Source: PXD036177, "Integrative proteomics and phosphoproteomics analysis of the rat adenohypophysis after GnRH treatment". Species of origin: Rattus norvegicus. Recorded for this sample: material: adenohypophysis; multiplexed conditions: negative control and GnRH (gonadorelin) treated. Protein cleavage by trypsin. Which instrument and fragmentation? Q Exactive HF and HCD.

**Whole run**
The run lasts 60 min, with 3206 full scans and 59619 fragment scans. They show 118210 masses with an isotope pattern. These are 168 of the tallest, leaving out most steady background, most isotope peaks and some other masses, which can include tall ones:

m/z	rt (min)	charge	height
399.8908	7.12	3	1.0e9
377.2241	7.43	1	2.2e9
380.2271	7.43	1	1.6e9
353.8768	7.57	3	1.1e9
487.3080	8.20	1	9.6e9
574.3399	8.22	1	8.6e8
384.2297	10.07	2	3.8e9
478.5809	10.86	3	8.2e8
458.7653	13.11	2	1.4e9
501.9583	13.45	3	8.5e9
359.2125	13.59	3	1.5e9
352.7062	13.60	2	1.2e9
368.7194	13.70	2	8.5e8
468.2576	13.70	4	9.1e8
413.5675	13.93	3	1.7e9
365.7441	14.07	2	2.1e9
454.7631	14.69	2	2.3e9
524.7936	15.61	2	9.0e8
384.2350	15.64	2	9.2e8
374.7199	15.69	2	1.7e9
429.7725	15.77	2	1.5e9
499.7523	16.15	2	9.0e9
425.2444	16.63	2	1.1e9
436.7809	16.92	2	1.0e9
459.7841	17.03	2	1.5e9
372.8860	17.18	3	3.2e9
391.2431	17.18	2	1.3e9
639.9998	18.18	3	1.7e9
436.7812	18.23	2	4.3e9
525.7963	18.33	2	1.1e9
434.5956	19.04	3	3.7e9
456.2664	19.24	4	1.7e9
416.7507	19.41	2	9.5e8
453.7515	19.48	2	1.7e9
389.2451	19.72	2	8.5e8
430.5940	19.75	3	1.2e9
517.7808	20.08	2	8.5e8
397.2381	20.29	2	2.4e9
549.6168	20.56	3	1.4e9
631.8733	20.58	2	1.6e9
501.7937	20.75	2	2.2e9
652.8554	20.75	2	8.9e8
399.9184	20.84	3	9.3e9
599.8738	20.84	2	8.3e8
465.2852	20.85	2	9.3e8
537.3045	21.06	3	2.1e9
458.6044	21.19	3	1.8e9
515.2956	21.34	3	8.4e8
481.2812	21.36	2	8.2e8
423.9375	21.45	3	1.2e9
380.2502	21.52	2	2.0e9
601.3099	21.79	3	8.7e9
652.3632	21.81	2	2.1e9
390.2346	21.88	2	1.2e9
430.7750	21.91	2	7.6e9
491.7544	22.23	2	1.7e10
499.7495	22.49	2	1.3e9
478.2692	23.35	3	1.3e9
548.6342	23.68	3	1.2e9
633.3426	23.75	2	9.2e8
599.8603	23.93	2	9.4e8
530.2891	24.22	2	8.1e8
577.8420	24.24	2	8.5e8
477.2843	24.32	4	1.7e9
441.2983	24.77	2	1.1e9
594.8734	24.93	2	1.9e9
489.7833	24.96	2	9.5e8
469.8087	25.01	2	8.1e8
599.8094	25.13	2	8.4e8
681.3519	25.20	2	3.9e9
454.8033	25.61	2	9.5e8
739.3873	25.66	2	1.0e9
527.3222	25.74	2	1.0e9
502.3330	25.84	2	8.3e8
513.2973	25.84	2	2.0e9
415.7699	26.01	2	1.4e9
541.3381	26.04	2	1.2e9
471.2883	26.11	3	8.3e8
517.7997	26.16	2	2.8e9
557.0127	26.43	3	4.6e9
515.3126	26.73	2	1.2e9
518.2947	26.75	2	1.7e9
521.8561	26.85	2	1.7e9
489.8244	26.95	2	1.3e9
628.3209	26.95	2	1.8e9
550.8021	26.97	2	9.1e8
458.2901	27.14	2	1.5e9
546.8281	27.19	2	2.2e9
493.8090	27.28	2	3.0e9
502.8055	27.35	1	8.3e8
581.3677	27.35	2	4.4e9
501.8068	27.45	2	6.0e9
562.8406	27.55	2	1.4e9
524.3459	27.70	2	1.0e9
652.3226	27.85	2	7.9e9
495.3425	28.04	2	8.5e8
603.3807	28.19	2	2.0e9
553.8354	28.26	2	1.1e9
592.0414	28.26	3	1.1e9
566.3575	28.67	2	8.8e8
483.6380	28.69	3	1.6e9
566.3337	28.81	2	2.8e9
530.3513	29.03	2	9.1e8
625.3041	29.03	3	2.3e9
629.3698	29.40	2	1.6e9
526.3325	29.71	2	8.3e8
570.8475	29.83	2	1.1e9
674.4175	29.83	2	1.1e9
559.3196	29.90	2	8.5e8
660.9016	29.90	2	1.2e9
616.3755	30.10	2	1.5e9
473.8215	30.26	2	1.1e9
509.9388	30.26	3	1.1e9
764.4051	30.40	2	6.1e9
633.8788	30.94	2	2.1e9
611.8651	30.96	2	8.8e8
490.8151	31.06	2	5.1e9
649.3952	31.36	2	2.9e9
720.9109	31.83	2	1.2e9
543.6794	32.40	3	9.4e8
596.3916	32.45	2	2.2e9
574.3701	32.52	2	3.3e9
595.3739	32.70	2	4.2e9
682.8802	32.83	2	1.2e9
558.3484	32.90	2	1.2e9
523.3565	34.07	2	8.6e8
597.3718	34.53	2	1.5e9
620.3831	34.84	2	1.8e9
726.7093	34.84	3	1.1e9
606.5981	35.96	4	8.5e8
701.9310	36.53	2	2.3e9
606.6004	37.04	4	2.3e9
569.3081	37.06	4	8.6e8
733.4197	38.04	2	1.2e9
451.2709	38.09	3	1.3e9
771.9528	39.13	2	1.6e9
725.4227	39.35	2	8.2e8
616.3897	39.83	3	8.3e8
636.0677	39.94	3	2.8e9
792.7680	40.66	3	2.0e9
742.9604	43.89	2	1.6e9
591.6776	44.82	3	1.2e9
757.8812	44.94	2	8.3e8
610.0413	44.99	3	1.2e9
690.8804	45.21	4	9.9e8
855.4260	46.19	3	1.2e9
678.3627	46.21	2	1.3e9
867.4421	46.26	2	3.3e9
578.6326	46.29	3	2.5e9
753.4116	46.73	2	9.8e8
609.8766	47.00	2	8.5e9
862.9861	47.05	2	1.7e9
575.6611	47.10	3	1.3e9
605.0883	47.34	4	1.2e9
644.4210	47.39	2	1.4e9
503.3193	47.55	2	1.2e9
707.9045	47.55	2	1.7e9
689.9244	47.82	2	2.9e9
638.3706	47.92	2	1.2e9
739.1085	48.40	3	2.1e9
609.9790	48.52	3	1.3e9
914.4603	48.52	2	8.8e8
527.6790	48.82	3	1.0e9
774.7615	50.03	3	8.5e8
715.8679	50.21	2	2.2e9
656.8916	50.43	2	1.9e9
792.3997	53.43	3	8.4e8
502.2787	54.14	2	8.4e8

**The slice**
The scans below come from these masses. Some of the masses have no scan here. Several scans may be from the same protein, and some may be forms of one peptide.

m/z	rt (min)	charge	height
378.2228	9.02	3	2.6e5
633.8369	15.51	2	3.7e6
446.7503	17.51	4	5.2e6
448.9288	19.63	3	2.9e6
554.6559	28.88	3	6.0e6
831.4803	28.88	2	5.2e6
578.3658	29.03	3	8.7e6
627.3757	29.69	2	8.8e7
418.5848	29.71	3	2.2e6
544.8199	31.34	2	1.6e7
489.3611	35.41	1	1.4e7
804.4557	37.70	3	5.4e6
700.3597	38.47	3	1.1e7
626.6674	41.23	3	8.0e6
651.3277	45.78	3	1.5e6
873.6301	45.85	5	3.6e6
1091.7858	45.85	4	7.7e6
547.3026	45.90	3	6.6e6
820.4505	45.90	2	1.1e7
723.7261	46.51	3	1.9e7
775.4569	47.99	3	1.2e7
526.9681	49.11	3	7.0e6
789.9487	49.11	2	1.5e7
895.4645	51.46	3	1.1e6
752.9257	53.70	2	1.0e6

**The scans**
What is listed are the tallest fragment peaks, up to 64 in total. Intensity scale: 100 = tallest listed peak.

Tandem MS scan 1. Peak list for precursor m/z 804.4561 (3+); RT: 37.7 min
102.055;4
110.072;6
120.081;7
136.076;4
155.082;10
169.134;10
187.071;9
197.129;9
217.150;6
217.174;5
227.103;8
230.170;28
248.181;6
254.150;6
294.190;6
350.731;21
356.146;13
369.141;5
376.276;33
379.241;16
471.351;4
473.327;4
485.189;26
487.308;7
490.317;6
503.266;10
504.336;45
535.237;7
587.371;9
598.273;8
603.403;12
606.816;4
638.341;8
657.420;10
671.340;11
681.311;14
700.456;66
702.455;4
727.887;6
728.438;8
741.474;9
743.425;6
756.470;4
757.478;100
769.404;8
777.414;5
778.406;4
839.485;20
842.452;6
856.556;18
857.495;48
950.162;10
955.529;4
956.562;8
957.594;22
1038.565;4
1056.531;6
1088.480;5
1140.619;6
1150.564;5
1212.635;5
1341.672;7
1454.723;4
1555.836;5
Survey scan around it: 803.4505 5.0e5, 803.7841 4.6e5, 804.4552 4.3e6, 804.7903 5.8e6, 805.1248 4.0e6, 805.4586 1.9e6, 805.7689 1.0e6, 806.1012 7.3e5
Fragment annotation: 376.276: y1, 504.336: y2, 603.403: y3, 700.456: y4, 350.731: y4²⁺, 757.478: y5, 379.241: y5²⁺, 957.594: y7, 956.562: y13²⁺, 857.495: b6, 1212.635: b9, 606.816: b9²⁺, 1341.672: b10, 671.340: b10²⁺, 727.887: b11²⁺, 778.406: b12²⁺, 487.308: y2-NH3, 369.141: b4-H2O, 839.485: b6-H2O, 769.404: b12-H2O²⁺, 102.055: a1, 155.082: int(GP), 169.134: int(PV-CO), 187.071: int(GE), 197.129: int(PV), 227.103: int(PE), 254.150: int(VGP), 356.146: int(PEE), 471.351: int(LK[TMT6plex]), 485.189: int(PEEE), 598.273: int(PEEEI), 230.170: intact tag
Candidate sequences:
#1 EAGELK[TMT6plex]PEEEITVGPVQK[TMT6plex] | very high
From: Coatomer subunit beta (Copb1, P23514)

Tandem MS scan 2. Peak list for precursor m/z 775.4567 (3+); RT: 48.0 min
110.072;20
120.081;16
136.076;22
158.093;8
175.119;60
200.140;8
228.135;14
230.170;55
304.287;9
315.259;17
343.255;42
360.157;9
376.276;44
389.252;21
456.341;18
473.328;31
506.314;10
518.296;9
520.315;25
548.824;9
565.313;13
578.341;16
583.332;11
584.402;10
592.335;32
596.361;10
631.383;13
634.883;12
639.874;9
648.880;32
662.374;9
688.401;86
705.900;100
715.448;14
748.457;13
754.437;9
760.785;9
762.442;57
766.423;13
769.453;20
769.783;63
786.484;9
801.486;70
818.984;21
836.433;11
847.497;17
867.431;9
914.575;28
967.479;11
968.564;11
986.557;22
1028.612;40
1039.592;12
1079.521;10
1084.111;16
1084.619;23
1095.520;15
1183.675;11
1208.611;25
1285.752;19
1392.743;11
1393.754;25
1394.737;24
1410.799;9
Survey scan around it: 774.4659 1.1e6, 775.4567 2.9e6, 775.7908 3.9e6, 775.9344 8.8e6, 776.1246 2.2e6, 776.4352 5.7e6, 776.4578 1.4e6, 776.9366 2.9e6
Fragment annotation: 175.119: y1, 389.252: y3, 518.296: y4, 631.383: y5, 688.401: y6, 801.486: y7, 914.575: y8, 1028.612: y9, 1285.752: y12, 520.315: b7²⁺, 548.824: b8²⁺, 1183.675: b9, 592.335: b9²⁺, 648.880: b10²⁺, 1410.799: b11, 705.900: b11²⁺, 762.442: b12²⁺, 818.984: b13²⁺, 847.497: b14²⁺, 968.564: b16²⁺, 158.093: y1-NH3, 583.332: b9-H2O²⁺, 639.874: b10-H2O²⁺, 1393.754: b11-NH3, 769.453: p-H2O³⁺, 769.783: p-NH3³⁺, 200.140: int(LN-CO), 228.135: int(LN), 230.170: intact tag
Candidate sequences:
#1 [TMT6plex]-VRPLNTEGSLNLLGLETIR | very high
From: Serine/threonine-protein kinase MRCK alpha (Cdc42bpa, O54874)

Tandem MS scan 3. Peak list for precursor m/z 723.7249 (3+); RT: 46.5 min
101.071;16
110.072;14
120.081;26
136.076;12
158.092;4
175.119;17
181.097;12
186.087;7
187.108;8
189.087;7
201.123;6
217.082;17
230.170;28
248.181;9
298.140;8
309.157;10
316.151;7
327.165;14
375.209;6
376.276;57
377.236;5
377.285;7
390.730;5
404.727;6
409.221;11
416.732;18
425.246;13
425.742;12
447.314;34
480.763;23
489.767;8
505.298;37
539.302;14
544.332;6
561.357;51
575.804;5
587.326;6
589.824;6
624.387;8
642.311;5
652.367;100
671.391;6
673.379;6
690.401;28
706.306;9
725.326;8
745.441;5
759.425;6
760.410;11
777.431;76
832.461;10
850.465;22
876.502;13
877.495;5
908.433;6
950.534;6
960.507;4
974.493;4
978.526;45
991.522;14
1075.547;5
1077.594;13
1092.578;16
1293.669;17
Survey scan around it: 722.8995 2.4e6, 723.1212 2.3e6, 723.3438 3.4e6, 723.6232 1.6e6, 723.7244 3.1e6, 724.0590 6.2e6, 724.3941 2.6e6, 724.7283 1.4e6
Fragment annotation: 376.276: y1, 447.314: y2, 561.357: y3, 690.401: y4, 777.431: y5, 876.502: y6, 991.522: y7, 1092.578: y8, 377.236: b1, 505.298: b2, 652.367: b3, 850.465: b5, 978.526: b6, 1077.594: b7, 1293.669: b9, 544.332: y3-NH3, 673.379: y4-NH3, 759.425: y5-H2O, 760.410: y5-NH3, 974.493: y7-NH3, 1075.547: y8-NH3, 587.326: y9-H2O²⁺, 832.461: b5-H2O, 960.507: b6-H2O, 950.534: a6, 158.092: int(NA-CO), 186.087: int(NA), 187.108: int(VS), 189.087: int(TD-CO), 201.123: int(VT), 217.082: int(TD), 298.140: int(VTD-H2O), 309.157: int(PTQ-H2O), 316.151: int(VTD), 327.165: int(PTQ), 642.311: int(PTQVTD), 101.071: imm(Q), 120.081: imm(F), 230.170: intact tag
Candidate sequences:
#1 [TMT6plex]-FQFPTQVTDVSENAK[TMT6plex] | very high
From: Serine/threonine-protein kinase MRCK alpha (Cdc42bpa, O54874)

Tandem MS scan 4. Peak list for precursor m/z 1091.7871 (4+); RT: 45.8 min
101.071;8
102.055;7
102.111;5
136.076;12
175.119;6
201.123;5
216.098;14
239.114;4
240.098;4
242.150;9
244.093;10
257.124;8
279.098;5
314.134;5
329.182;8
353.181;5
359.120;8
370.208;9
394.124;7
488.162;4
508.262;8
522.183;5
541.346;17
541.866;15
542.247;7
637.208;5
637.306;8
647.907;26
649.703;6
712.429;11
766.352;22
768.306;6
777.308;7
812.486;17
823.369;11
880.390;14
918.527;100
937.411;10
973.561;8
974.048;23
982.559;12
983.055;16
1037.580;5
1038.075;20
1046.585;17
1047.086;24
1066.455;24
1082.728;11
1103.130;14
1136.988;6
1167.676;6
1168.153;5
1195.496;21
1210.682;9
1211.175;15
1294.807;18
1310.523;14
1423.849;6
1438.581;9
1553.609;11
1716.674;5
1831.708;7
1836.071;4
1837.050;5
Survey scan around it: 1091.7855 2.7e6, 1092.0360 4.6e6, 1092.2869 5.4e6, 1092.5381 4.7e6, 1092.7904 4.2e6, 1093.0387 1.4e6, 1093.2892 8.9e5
Fragment annotation: 175.119: y1, 541.346: y5, 1082.728: y8, 541.866: y8²⁺, 1294.807: y10, 647.907: y10²⁺, 1423.849: y11, 712.429: y11²⁺, 812.486: y13²⁺, 918.527: y15²⁺, 982.559: y16²⁺, 1046.585: y17²⁺, 1103.130: y18²⁺, 1210.682: y20²⁺, 508.262: b2, 637.306: b3, 766.352: b4, 823.369: b5, 880.390: b6, 937.411: b7, 1066.455: b8, 1195.496: b9, 1310.523: b10, 1438.581: b11, 1553.609: b12, 1716.674: b13, 1831.708: b14, 974.048: y16-NH3²⁺, 1037.580: y17-H2O²⁺, 1038.075: y17-NH3²⁺, 201.123: int(LS), 216.098: int(SQ), 242.150: int(QL), 244.093: int(DQ), 257.124: int(QQ), 279.098: int(DY), 314.134: int(PDT), 329.182: int(LSQ), 359.120: int(DQD), 370.208: int(QLQ), 394.124: int(DYD), 488.162: int(EDQD), 522.183: int(DQDY), 542.247: int(PDTVE), 101.071: imm(Q), 102.055: imm(E), 136.076: imm(Y), 983.055: y16²⁺ 13C, 1047.086: y17²⁺ 13C, 1211.175: y20²⁺ 13C
Candidate sequences:
#1 [TMT6plex]-YDEEGGGEEDQDYDLSQLQQPDTVEPDAIK[TMT6plex]PVGIR | very high
From: Cadherin-2 (Cdh2, Q9Z1Y3)

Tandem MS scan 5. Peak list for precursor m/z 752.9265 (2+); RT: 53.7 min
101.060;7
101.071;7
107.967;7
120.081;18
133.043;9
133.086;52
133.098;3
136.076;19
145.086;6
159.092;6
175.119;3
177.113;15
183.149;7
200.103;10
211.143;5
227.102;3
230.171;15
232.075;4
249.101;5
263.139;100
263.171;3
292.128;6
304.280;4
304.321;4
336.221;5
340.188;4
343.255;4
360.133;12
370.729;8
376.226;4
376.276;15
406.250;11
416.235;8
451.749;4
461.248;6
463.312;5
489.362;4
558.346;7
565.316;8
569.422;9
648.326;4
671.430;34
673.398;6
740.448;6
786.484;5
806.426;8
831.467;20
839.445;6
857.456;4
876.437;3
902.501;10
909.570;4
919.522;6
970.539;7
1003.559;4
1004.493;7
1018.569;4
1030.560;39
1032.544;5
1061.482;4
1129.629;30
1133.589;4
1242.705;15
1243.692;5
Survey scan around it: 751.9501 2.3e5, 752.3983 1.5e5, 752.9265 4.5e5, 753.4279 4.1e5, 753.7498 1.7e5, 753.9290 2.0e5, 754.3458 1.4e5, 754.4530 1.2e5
Fragment annotation: 263.139: y2, 376.226: y3, 343.255: b1, 558.346: b3, 671.430: b4, 831.467: b5, 902.501: b6, 1030.560: b7, 1129.629: b8, 1242.705: b9, 183.149: int(IP-CO), 200.103: int(AQ), 211.143: int(IP), 232.075: int(C[Carbamidomethyl]A), 360.133: int(C[Carbamidomethyl]AQ), 101.071: imm(Q), 120.081: imm(F), 133.043: imm(C(cam)), 230.171: intact tag
Candidate sequences:
#1 [TMT6plex]-LNTIC[Carbamidomethyl]AQVIPF | very high
From: TLE family member 1, transcriptional corepressor (Tle1, A0A8I6AT29)

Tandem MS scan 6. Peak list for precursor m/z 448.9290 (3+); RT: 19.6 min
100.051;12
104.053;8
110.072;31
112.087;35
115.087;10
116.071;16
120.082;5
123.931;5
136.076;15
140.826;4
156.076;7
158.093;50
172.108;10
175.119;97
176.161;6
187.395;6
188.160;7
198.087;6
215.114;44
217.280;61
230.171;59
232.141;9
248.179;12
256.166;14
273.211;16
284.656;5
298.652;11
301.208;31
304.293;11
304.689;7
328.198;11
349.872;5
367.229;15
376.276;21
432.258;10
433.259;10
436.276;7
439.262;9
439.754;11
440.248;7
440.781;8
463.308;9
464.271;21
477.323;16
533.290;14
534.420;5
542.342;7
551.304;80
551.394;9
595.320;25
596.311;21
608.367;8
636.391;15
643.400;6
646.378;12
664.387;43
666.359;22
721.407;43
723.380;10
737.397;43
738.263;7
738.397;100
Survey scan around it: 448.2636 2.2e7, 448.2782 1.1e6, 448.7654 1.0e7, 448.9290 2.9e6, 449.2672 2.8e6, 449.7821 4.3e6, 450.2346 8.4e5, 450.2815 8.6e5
Fragment annotation: 376.276: y1, 477.323: y2, 367.229: b1, 608.367: b3, 304.689: b3²⁺, 104.053: imm(M), 110.072: imm(H), 230.171: intact tag
Candidate sequences:
#1 [TMT6plex]-HLQEMTK[TMT6plex] | high
From: Multiple epidermal growth factor-like domains protein 8 (Megf8, Q9QYP0)

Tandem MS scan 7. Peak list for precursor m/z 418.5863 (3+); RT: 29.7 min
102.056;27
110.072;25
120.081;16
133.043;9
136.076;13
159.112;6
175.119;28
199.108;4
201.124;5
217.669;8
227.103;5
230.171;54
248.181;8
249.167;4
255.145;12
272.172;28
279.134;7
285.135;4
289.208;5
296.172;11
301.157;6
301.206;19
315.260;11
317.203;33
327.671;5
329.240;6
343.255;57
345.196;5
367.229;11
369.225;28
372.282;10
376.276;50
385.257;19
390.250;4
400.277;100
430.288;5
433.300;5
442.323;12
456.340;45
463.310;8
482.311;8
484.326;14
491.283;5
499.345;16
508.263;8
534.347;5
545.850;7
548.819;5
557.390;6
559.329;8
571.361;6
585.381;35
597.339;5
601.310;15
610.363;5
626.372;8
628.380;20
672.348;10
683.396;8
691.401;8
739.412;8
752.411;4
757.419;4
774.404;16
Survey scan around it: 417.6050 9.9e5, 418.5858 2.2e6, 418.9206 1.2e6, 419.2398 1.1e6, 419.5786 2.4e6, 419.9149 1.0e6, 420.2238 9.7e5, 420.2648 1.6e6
Fragment annotation: 175.119: y1, 272.172: y2, 385.257: y3, 484.326: y4, 571.361: y5, 628.380: y6, 757.419: y7, 301.206: b1, 400.277: b2, 626.372: b4, 683.396: b5, 255.145: y2-NH3, 610.363: y6-H2O, 739.412: y7-H2O, 752.411: b6-H2O, 372.282: a2, 102.056: imm(E), 230.171: intact tag
Candidate sequences:
#1 [TMT6plex]-AVPEGSVIPR | very high
From: Nicotinamide phosphoribosyltransferase (Nampt, Q80Z29)

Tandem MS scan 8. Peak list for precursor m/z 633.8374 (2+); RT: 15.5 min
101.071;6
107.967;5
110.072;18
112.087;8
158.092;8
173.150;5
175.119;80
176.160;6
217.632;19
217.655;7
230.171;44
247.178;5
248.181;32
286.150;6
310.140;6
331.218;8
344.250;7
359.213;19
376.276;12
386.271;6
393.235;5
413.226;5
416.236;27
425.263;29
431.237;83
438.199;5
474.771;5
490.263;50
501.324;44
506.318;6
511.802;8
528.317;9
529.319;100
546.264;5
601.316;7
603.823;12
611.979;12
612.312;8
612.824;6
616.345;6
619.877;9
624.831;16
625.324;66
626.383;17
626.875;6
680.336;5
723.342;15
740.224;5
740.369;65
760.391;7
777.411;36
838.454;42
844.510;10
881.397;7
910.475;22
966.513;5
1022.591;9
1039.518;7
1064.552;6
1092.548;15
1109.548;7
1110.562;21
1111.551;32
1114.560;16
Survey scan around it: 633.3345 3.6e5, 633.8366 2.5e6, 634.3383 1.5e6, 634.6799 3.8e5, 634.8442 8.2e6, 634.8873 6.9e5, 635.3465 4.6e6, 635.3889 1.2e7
Fragment annotation: 175.119: y1, 490.263: y4, 881.397: y7, 386.271: b1, 777.411: b4, 1092.548: b7, 158.092: y1-NH3, 286.150: y2-H2O, 760.391: b4-NH3, 1064.552: a7, 624.831: p-H2O²⁺, 625.324: p-NH3²⁺, 112.087: imm(R-NH3), 230.171: intact tag
Candidate sequences:
#1 [TMT6plex]-RFEDVSER | moderate
From: Glutathione synthetase (Gss, P46413), if the peptide is right

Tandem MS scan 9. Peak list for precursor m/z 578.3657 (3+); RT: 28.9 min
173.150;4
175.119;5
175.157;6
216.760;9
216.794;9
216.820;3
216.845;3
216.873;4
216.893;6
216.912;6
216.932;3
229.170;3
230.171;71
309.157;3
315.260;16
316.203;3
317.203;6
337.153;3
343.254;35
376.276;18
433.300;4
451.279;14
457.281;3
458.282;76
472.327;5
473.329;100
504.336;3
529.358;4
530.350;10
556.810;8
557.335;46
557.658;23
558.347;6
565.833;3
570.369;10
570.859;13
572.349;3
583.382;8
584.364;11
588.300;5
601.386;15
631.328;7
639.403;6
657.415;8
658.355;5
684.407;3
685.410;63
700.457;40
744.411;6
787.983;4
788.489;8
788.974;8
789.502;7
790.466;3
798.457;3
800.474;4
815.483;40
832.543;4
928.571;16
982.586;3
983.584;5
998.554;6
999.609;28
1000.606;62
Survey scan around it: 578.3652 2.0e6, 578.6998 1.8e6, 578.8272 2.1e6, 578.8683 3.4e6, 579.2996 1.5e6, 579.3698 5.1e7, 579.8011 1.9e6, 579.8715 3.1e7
Fragment annotation: 376.276: y1, 832.543: y5, 451.279: b4²⁺, 572.349: b6²⁺, 472.327: y2-NH3, 230.171: intact tag
Candidate sequences:
#1 [TMT6plex]-K[TMT6plex]AQDIETLK[TMT6plex] | low
From: SPT6 homolog, histone chaperone and transcription elongation factor (Supt6h, F1LR36), if the peptide is right

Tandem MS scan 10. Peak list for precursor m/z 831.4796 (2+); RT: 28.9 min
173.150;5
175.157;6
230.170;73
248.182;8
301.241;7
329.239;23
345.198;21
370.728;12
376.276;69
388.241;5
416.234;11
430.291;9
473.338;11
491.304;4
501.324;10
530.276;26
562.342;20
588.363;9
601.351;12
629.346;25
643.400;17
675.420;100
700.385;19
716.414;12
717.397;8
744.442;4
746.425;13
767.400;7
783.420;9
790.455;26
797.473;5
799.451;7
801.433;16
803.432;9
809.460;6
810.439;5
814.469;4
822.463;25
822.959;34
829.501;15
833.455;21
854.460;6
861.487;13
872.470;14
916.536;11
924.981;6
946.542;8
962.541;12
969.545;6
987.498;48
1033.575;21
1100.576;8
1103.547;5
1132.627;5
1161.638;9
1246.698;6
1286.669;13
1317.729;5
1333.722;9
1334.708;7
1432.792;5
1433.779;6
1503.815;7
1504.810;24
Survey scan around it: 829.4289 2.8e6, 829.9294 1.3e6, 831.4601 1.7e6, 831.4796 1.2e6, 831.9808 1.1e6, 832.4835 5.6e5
Fragment annotation: 376.276: y1, 491.304: y2, 746.425: y5, 833.455: y6, 946.542: y7, 1161.638: y9, 1333.722: y11, 329.239: b1, 430.291: b2, 501.324: b3, 588.363: b4, 716.414: b5, 829.501: b6, 916.536: b7, 1286.669: b11, 969.545: b8-H2O, 301.241: a1, 822.463: p-H2O²⁺, 822.959: p-NH3²⁺, 230.170: intact tag
Candidate sequences:
#1 [TMT6plex]-VTASQLSAPSDK[TMT6plex] | very high
From: Serine/threonine-protein kinase MRCK alpha (Cdc42bpa, O54874)

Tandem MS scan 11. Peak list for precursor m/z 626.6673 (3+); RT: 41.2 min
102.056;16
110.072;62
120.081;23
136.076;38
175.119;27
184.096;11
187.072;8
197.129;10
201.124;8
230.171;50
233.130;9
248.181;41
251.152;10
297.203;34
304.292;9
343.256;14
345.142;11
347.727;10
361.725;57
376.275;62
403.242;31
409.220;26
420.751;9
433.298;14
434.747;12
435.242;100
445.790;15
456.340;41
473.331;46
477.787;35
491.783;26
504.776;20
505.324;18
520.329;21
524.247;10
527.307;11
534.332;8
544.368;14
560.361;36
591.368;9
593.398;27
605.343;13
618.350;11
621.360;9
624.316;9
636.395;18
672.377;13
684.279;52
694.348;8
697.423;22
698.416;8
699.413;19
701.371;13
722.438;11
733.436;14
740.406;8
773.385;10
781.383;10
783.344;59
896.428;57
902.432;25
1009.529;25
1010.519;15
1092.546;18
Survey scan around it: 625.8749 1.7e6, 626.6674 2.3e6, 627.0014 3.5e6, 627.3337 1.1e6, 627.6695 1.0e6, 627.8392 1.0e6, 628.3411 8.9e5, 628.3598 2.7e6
Fragment annotation: 175.119: y1, 409.220: y3, 524.247: y4, 684.279: y5, 783.344: y6, 896.428: y7, 343.256: b1, 456.340: b2, 593.398: b3, 297.203: b3²⁺, 722.438: b4, 361.725: b4²⁺, 435.242: b5²⁺, 491.783: b6²⁺, 1092.546: y9-CH4SO, 187.072: int(DA), 251.152: int(LH), 102.056: imm(E), 110.072: imm(H), 136.076: imm(Y), 230.171: intact tag
Candidate sequences:
#1 [TMT6plex]-LLHEM[Oxidation]ILVC[Carbamidomethyl]DAYR | very high
From: Coatomer subunit beta (Copb1, P23514)

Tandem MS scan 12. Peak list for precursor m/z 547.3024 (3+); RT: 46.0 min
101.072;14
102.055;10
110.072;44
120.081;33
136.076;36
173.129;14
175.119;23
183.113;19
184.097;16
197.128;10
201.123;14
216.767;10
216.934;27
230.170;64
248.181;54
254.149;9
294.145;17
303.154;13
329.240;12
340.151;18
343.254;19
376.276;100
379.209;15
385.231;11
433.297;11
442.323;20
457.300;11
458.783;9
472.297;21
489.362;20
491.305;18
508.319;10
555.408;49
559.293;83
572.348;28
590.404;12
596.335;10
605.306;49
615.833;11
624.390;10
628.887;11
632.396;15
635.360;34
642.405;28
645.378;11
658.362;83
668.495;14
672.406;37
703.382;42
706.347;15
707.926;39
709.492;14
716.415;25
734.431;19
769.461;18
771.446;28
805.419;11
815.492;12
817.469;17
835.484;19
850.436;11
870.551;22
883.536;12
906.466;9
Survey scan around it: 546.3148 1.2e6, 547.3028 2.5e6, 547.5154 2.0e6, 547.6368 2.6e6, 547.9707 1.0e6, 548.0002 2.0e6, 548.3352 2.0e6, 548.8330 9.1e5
Fragment annotation: 175.119: y1, 379.209: y3, 605.306: y5, 303.154: y5²⁺, 706.347: y6, 805.419: y7, 906.466: y8, 343.254: b1, 472.297: b2, 635.360: b3, 734.431: b4, 835.484: b5, 716.415: b4-H2O, 817.469: b5-H2O, 102.055: imm(E), 120.081: imm(F), 136.076: imm(Y), 230.170: intact tag
Candidate sequences:
#1 [TMT6plex]-IEYVTVTPEGFR | very high
From: SPT6 homolog, histone chaperone and transcription elongation factor (Supt6h, F1LR36)

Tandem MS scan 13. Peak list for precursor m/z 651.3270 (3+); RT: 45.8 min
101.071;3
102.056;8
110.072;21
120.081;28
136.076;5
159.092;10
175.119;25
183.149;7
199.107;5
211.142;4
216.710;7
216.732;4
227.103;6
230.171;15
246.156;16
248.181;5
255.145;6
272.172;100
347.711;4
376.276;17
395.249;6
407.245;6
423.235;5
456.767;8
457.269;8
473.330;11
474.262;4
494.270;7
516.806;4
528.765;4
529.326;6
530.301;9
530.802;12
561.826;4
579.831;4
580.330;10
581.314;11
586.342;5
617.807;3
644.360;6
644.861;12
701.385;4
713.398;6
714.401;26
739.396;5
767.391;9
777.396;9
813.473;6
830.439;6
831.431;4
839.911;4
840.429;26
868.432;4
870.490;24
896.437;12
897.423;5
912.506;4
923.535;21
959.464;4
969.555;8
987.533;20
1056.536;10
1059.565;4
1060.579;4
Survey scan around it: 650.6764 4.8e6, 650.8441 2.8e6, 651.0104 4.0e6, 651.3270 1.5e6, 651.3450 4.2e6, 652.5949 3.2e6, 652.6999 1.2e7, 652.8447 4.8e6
Fragment annotation: 175.119: y1, 246.156: y2, 474.262: y4, 701.385: y6, 830.439: y7, 1056.536: y9, 528.765: y9²⁺, 581.314: b3, 767.391: b4, 896.437: b5, 739.396: a4, 102.056: imm(E), 136.076: imm(Y), 159.092: imm(W), 230.171: intact tag
Candidate sequences:
#1 [TMT6plex]-YSTWEPEENILDAR | very high
From: Chromobox 8 (Cbx8, A6HL67)

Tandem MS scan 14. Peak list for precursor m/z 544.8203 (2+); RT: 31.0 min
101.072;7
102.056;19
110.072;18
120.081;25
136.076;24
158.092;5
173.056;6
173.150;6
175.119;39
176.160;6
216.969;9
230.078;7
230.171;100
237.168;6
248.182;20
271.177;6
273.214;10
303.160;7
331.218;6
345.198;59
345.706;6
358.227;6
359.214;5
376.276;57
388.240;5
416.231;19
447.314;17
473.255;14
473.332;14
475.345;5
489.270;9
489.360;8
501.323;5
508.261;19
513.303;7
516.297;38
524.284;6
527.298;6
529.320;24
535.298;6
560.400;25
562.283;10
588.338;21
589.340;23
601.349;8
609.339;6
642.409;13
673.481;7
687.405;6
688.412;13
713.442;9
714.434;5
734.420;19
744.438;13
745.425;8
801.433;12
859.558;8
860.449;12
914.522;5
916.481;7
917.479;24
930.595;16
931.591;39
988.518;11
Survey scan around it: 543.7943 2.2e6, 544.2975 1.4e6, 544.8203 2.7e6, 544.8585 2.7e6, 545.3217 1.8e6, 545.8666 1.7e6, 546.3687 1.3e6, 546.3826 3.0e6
Fragment annotation: 175.119: y1, 744.438: y6, 345.198: b1, 508.261: b2, 801.433: b5, 914.522: b6, 158.092: y1-NH3, 271.177: y2-NH3, 136.076: imm(Y), 230.171: intact tag
Candidate sequences:
#1 [TMT6plex]-DYPPVLR | high
From: SPT6 homolog, histone chaperone and transcription elongation factor (Supt6h, F1LR36)

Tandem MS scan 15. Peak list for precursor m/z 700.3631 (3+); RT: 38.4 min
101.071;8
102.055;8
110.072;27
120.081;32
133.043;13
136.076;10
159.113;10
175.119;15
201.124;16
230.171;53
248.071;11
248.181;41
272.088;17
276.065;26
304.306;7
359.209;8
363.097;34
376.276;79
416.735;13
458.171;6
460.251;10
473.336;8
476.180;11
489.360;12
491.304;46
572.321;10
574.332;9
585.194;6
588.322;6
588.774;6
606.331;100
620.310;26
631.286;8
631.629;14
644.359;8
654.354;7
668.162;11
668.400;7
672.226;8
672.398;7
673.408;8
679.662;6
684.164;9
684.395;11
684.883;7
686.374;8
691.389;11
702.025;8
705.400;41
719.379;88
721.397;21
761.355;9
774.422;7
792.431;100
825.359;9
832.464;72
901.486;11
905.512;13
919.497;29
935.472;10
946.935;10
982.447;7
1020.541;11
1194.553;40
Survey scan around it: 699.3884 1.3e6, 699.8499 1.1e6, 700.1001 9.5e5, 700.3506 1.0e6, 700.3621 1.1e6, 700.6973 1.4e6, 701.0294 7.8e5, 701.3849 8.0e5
Fragment annotation: 376.276: y1, 491.304: y2, 606.331: y3, 705.400: y4, 792.431: y5, 905.512: y6, 1020.541: y7, 359.209: b1, 620.310: b4, 719.379: b5, 832.464: b6, 919.497: b7, 1194.553: b9, 588.322: y3-H2O, 774.422: y5-H2O, 901.486: b7-H2O, 201.124: int(LS), 248.071: int(SC[Carbamidomethyl]), 276.065: int(C[Carbamidomethyl]D), 363.097: int(SC[Carbamidomethyl]D), 476.180: int(LSC[Carbamidomethyl]D), 102.055: imm(E), 133.043: imm(C(cam)), 230.171: intact tag
Candidate sequences:
#1 [TMT6plex]-ESSSVLSC[Carbamidomethyl]DISVDDK[TMT6plex] | high
From: TLE family member 1, transcriptional corepressor (Tle1, A0A8I6AT29)

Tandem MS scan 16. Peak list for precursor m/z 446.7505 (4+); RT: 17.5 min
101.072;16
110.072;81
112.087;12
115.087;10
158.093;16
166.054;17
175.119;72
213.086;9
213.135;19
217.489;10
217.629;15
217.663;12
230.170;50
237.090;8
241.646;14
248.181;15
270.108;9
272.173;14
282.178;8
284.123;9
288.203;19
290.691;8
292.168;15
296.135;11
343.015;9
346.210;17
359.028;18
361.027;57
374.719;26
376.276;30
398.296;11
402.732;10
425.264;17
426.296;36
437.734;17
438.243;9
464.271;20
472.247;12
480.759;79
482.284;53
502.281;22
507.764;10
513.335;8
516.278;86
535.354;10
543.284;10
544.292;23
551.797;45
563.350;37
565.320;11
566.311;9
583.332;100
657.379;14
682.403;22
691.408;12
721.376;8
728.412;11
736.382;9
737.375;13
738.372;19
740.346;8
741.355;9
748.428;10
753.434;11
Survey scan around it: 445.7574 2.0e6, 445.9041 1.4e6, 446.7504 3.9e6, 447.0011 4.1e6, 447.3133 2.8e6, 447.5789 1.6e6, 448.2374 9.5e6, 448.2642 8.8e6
Fragment annotation: 175.119: y1, 288.203: y2, 425.264: y3, 213.135: y3²⁺, 482.284: y4, 241.646: y4²⁺, 583.332: y5, 292.168: y5²⁺, 682.403: y6, 753.434: y7, 426.296: b2, 563.350: b3, 282.178: b3²⁺, 691.408: b4, 346.210: b4²⁺, 748.428: b5, 374.719: b5²⁺, 480.759: b7²⁺, 516.278: b8²⁺, 551.797: b9²⁺, 158.093: y1-NH3, 464.271: y4-H2O, 565.320: y5-H2O, 566.311: y5-NH3, 472.247: b7-NH3²⁺, 507.764: b8-NH3²⁺, 543.284: b9-NH3²⁺, 398.296: a2, 535.354: a3, 213.086: int(PD), 270.108: int(GPD), 284.123: int(PDA), 296.135: int(TGH), 101.072: imm(Q), 110.072: imm(H), 112.087: imm(R-NH3), 230.170: intact tag
Candidate sequences:
#1 [TMT6plex]-PVHQGPDAAVTGHIR | very high
From: Coatomer subunit beta (Copb1, P23514)

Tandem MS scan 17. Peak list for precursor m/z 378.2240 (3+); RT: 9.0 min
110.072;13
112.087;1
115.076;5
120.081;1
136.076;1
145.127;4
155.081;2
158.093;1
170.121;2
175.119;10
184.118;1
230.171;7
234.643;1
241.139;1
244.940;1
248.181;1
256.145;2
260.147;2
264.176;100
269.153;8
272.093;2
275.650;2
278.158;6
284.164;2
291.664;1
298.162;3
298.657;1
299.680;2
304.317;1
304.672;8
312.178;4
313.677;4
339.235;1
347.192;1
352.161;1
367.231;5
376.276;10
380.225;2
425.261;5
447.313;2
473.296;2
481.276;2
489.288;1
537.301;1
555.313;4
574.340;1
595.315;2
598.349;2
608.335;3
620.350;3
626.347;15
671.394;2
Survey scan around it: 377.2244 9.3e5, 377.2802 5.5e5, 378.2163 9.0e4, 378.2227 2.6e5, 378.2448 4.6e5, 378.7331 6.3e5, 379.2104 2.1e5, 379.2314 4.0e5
Fragment annotation: 175.119: y1, 312.178: y2, 425.261: y3, 367.231: b1, 184.118: b1²⁺, 481.276: b2, 241.139: b2²⁺, 595.315: b3, 298.162: b3²⁺, 158.093: y1-NH3, 339.235: a1, 110.072: imm(H), 112.087: imm(R-NH3), 230.171: intact tag
Candidate sequences:
#1 [TMT6plex]-HNNLLHR | very high
From: Tetratricopeptide repeat protein 28 (Ttc28, A0A8I5ZTF5)

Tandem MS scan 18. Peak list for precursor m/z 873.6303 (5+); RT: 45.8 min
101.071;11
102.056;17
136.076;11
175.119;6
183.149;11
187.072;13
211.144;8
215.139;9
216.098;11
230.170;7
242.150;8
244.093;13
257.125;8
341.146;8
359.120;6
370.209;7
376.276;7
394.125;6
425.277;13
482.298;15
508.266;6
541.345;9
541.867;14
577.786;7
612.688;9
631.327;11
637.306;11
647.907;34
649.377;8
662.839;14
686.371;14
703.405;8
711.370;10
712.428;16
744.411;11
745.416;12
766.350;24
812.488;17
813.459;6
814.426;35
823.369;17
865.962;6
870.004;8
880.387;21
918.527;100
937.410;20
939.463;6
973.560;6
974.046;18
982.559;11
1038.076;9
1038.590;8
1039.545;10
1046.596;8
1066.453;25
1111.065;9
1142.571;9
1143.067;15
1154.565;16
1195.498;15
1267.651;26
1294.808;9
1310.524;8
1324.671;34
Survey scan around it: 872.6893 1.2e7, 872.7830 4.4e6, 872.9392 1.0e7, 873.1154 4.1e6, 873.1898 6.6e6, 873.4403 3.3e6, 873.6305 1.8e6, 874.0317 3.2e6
The same neutral mass as scan 4, in a different charge state and at about the same time. Shared peaks include scan 4's y8²⁺, y10, y10²⁺, y11²⁺, y13²⁺, y15²⁺, y16²⁺ and y17²⁺.
Fragment annotation: 175.119: y1, 541.345: y5, 541.867: y8²⁺, 1294.808: y10, 647.907: y10²⁺, 712.428: y11²⁺, 812.488: y13²⁺, 870.004: y14²⁺, 918.527: y15²⁺, 612.688: y15³⁺, 982.559: y16²⁺, 1046.596: y17²⁺, 508.266: b2, 637.306: b3, 766.350: b4, 823.369: b5, 880.387: b6, 937.410: b7, 1066.453: b8, 1195.498: b9, 1310.524: b10, 973.560: y16-H2O²⁺, 974.046: y16-NH3²⁺, 1038.076: y17-NH3²⁺, 187.072: int(EG), 216.098: int(SQ), 242.150: int(QL), 244.093: int(DQ), 257.125: int(QQ), 341.146: int(QPD), 359.120: int(DQD), 370.209: int(QLQ), 394.125: int(DYD), 101.071: imm(Q), 102.056: imm(E), 136.076: imm(Y), 230.170: intact tag
Candidate sequences:
#1 [TMT6plex]-YDEEGGGEEDQDYDLSQLQQPDTVEPDAIK[TMT6plex]PVGIR | very high
From: Cadherin-2 (Cdh2, Q9Z1Y3)

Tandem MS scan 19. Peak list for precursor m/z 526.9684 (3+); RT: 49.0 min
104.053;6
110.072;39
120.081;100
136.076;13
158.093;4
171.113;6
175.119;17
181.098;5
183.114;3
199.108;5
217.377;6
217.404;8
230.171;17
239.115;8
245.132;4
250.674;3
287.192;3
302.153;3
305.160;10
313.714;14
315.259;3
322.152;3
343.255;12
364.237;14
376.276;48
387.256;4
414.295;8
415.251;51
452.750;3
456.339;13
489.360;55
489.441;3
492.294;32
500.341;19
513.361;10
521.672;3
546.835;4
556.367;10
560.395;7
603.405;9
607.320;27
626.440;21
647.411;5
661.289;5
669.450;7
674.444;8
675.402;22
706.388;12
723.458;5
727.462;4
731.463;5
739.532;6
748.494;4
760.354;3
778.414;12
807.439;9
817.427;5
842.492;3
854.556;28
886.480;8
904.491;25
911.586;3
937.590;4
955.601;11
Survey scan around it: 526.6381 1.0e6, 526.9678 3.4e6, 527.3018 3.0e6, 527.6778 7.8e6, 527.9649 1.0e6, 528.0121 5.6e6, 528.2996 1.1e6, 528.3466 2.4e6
Fragment annotation: 175.119: y1, 492.294: y4, 607.320: y5, 706.388: y6, 807.439: y7, 904.491: y8, 452.750: y8²⁺, 287.192: b1, 415.251: b2, 675.402: b4, 158.093: y1-NH3, 305.160: y2-NH3, 886.480: y8-H2O, 387.256: a2, 500.341: a3, 647.411: a4, 171.113: int(GL), 181.098: int(PT-H2O), 199.108: int(PT), 120.081: imm(F), 230.171: intact tag
Candidate sequences:
#1 [TMT6plex]-GQIFPTVN[Deamidated]GLFR | very high
From: SPT6 homolog, histone chaperone and transcription elongation factor (Supt6h, F1LR36)

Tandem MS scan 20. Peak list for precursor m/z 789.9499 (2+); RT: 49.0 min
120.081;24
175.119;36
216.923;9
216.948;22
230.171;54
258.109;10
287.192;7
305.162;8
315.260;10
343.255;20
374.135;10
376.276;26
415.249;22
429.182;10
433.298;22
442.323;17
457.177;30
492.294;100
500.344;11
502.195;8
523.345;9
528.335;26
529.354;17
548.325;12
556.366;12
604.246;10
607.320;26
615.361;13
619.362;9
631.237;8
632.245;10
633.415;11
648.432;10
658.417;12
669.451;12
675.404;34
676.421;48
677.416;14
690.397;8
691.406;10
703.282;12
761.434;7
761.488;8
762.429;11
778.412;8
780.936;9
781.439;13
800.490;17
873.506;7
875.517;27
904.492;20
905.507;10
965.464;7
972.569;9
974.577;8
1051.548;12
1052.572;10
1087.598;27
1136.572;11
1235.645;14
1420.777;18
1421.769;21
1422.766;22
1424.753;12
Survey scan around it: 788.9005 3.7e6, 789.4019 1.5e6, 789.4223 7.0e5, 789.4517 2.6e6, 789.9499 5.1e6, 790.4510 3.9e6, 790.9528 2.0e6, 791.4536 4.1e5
The same neutral mass as scan 19, in a different charge state and at about the same time. Shared peaks include scan 19's b1, b2, b4, y1, y4, y5 and y8.
Fragment annotation: 175.119: y1, 492.294: y4, 607.320: y5, 904.492: y8, 1051.548: y9, 287.192: b1, 415.249: b2, 528.335: b3, 675.404: b4, 873.506: b6, 972.569: b7, 1087.598: b8, 305.162: y2-NH3, 500.344: a3, 780.936: p-H2O²⁺, 781.439: p-NH3²⁺, 120.081: imm(F), 230.171: intact tag
Candidate sequences:
#1 [TMT6plex]-GQIFPTVN[Deamidated]GLFR | very high
From: SPT6 homolog, histone chaperone and transcription elongation factor (Supt6h, F1LR36)

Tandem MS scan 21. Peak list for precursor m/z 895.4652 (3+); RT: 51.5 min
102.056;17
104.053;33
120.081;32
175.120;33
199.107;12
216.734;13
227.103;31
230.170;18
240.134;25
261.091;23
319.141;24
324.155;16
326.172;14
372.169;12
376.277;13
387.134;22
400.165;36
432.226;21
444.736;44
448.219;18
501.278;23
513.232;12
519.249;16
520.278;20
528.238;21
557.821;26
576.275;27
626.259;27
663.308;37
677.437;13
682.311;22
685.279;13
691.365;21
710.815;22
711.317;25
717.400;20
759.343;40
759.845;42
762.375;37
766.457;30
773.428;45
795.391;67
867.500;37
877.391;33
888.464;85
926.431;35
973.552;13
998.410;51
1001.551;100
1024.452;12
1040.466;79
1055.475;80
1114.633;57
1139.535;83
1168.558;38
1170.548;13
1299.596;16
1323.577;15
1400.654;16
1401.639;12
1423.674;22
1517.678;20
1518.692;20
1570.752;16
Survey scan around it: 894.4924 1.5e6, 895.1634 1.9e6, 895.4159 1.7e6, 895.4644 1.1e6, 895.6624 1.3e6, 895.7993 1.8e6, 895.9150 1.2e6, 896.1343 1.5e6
Fragment annotation: 175.120: y1, 448.219: y4, 519.249: y5, 576.275: y6, 663.308: y7, 762.375: y8, 1040.466: y10, 1139.535: y11, 1423.674: y14, 1570.752: y15, 717.400: b5, 888.464: b7, 1001.551: b8, 1114.633: b9, 973.552: a8, 319.141: int(FGN), 432.226: int(IFGN), 102.056: imm(E), 120.081: imm(F), 230.170: intact tag
Candidate sequences:
#1 [TMT6plex]-VASTENGIIFGNIVYDVSGAASDR | very high
From: Coatomer subunit beta (Copb1, P23514)

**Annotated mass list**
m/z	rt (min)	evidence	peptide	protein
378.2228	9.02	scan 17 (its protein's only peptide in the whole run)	[TMT6plex]-HNNLLHR	Ttc28 (rests on one peptide)
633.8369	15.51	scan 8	[TMT6plex]-RFEDVSER (uncertain)	Gss, if the peptide is right
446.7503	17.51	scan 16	[TMT6plex]-PVHQGPDAAVTGHIR	Copb1
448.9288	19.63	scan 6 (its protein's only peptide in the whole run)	[TMT6plex]-HLQEMTK[TMT6plex]	Megf8 (rests on one peptide)
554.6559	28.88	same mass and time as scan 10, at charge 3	[TMT6plex]-VTASQLSAPSDK[TMT6plex]	Cdc42bpa
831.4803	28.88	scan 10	[TMT6plex]-VTASQLSAPSDK[TMT6plex]	Cdc42bpa
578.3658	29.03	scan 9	[TMT6plex]-K[TMT6plex]AQDIETLK[TMT6plex] (only a guess)	Supt6h, if the peptide is right
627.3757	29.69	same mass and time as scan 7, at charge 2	[TMT6plex]-AVPEGSVIPR	Nampt
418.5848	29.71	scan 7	[TMT6plex]-AVPEGSVIPR	Nampt
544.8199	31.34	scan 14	[TMT6plex]-DYPPVLR	Supt6h
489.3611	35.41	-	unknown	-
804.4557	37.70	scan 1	EAGELK[TMT6plex]PEEEITVGPVQK[TMT6plex]	Copb1
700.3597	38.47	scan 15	[TMT6plex]-ESSSVLSC[Carbamidomethyl]DISVDDK[TMT6plex]	Tle1
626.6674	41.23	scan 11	[TMT6plex]-LLHEM[Oxidation]ILVC[Carbamidomethyl]DAYR	Copb1
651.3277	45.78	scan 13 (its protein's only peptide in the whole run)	[TMT6plex]-YSTWEPEENILDAR	Cbx8 (rests on one peptide)
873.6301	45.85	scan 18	[TMT6plex]-YDEEGGGEEDQDYDLSQLQQPDTVEPDAIK[TMT6plex]PVGIR	Cdh2
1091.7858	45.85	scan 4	[TMT6plex]-YDEEGGGEEDQDYDLSQLQQPDTVEPDAIK[TMT6plex]PVGIR	Cdh2
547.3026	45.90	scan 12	[TMT6plex]-IEYVTVTPEGFR	Supt6h
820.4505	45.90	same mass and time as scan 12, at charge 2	[TMT6plex]-IEYVTVTPEGFR	Supt6h
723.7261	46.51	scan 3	[TMT6plex]-FQFPTQVTDVSENAK[TMT6plex]	Cdc42bpa
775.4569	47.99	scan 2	[TMT6plex]-VRPLNTEGSLNLLGLETIR	Cdc42bpa
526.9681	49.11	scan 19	[TMT6plex]-GQIFPTVN[Deamidated]GLFR	Supt6h
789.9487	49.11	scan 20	[TMT6plex]-GQIFPTVN[Deamidated]GLFR	Supt6h
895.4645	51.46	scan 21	[TMT6plex]-VASTENGIIFGNIVYDVSGAASDR	Copb1
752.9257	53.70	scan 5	[TMT6plex]-LNTIC[Carbamidomethyl]AQVIPF	Tle1

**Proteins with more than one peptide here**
- Scans 1, 11, 16 and 21: 4 peptides of Coatomer subunit beta (Copb1, P23514). These scans cover residues 94-106, 496-513, 791-814 and 914-928 of its 953 residues.
- Scans 2, 3 and 10: 3 peptides of Serine/threonine-protein kinase MRCK alpha (Cdc42bpa, O54874). These scans cover residues 301-315, 1165-1176 and 1489-1507 of its 1732 residues.
- Scans 5 and 15: 2 peptides of TLE family member 1, transcriptional corepressor (Tle1, A0A8I6AT29). These scans cover residues 85-95 and 772-786 of its 804 residues.
- Scans 12, 14, 19 and 20: 3 peptides of SPT6 homolog, histone chaperone and transcription elongation factor (Supt6h, F1LR36). These scans cover residues 905-911, 1484-1495 and 1498-1509 of its 1726 residues. Scan 9 may belong here too.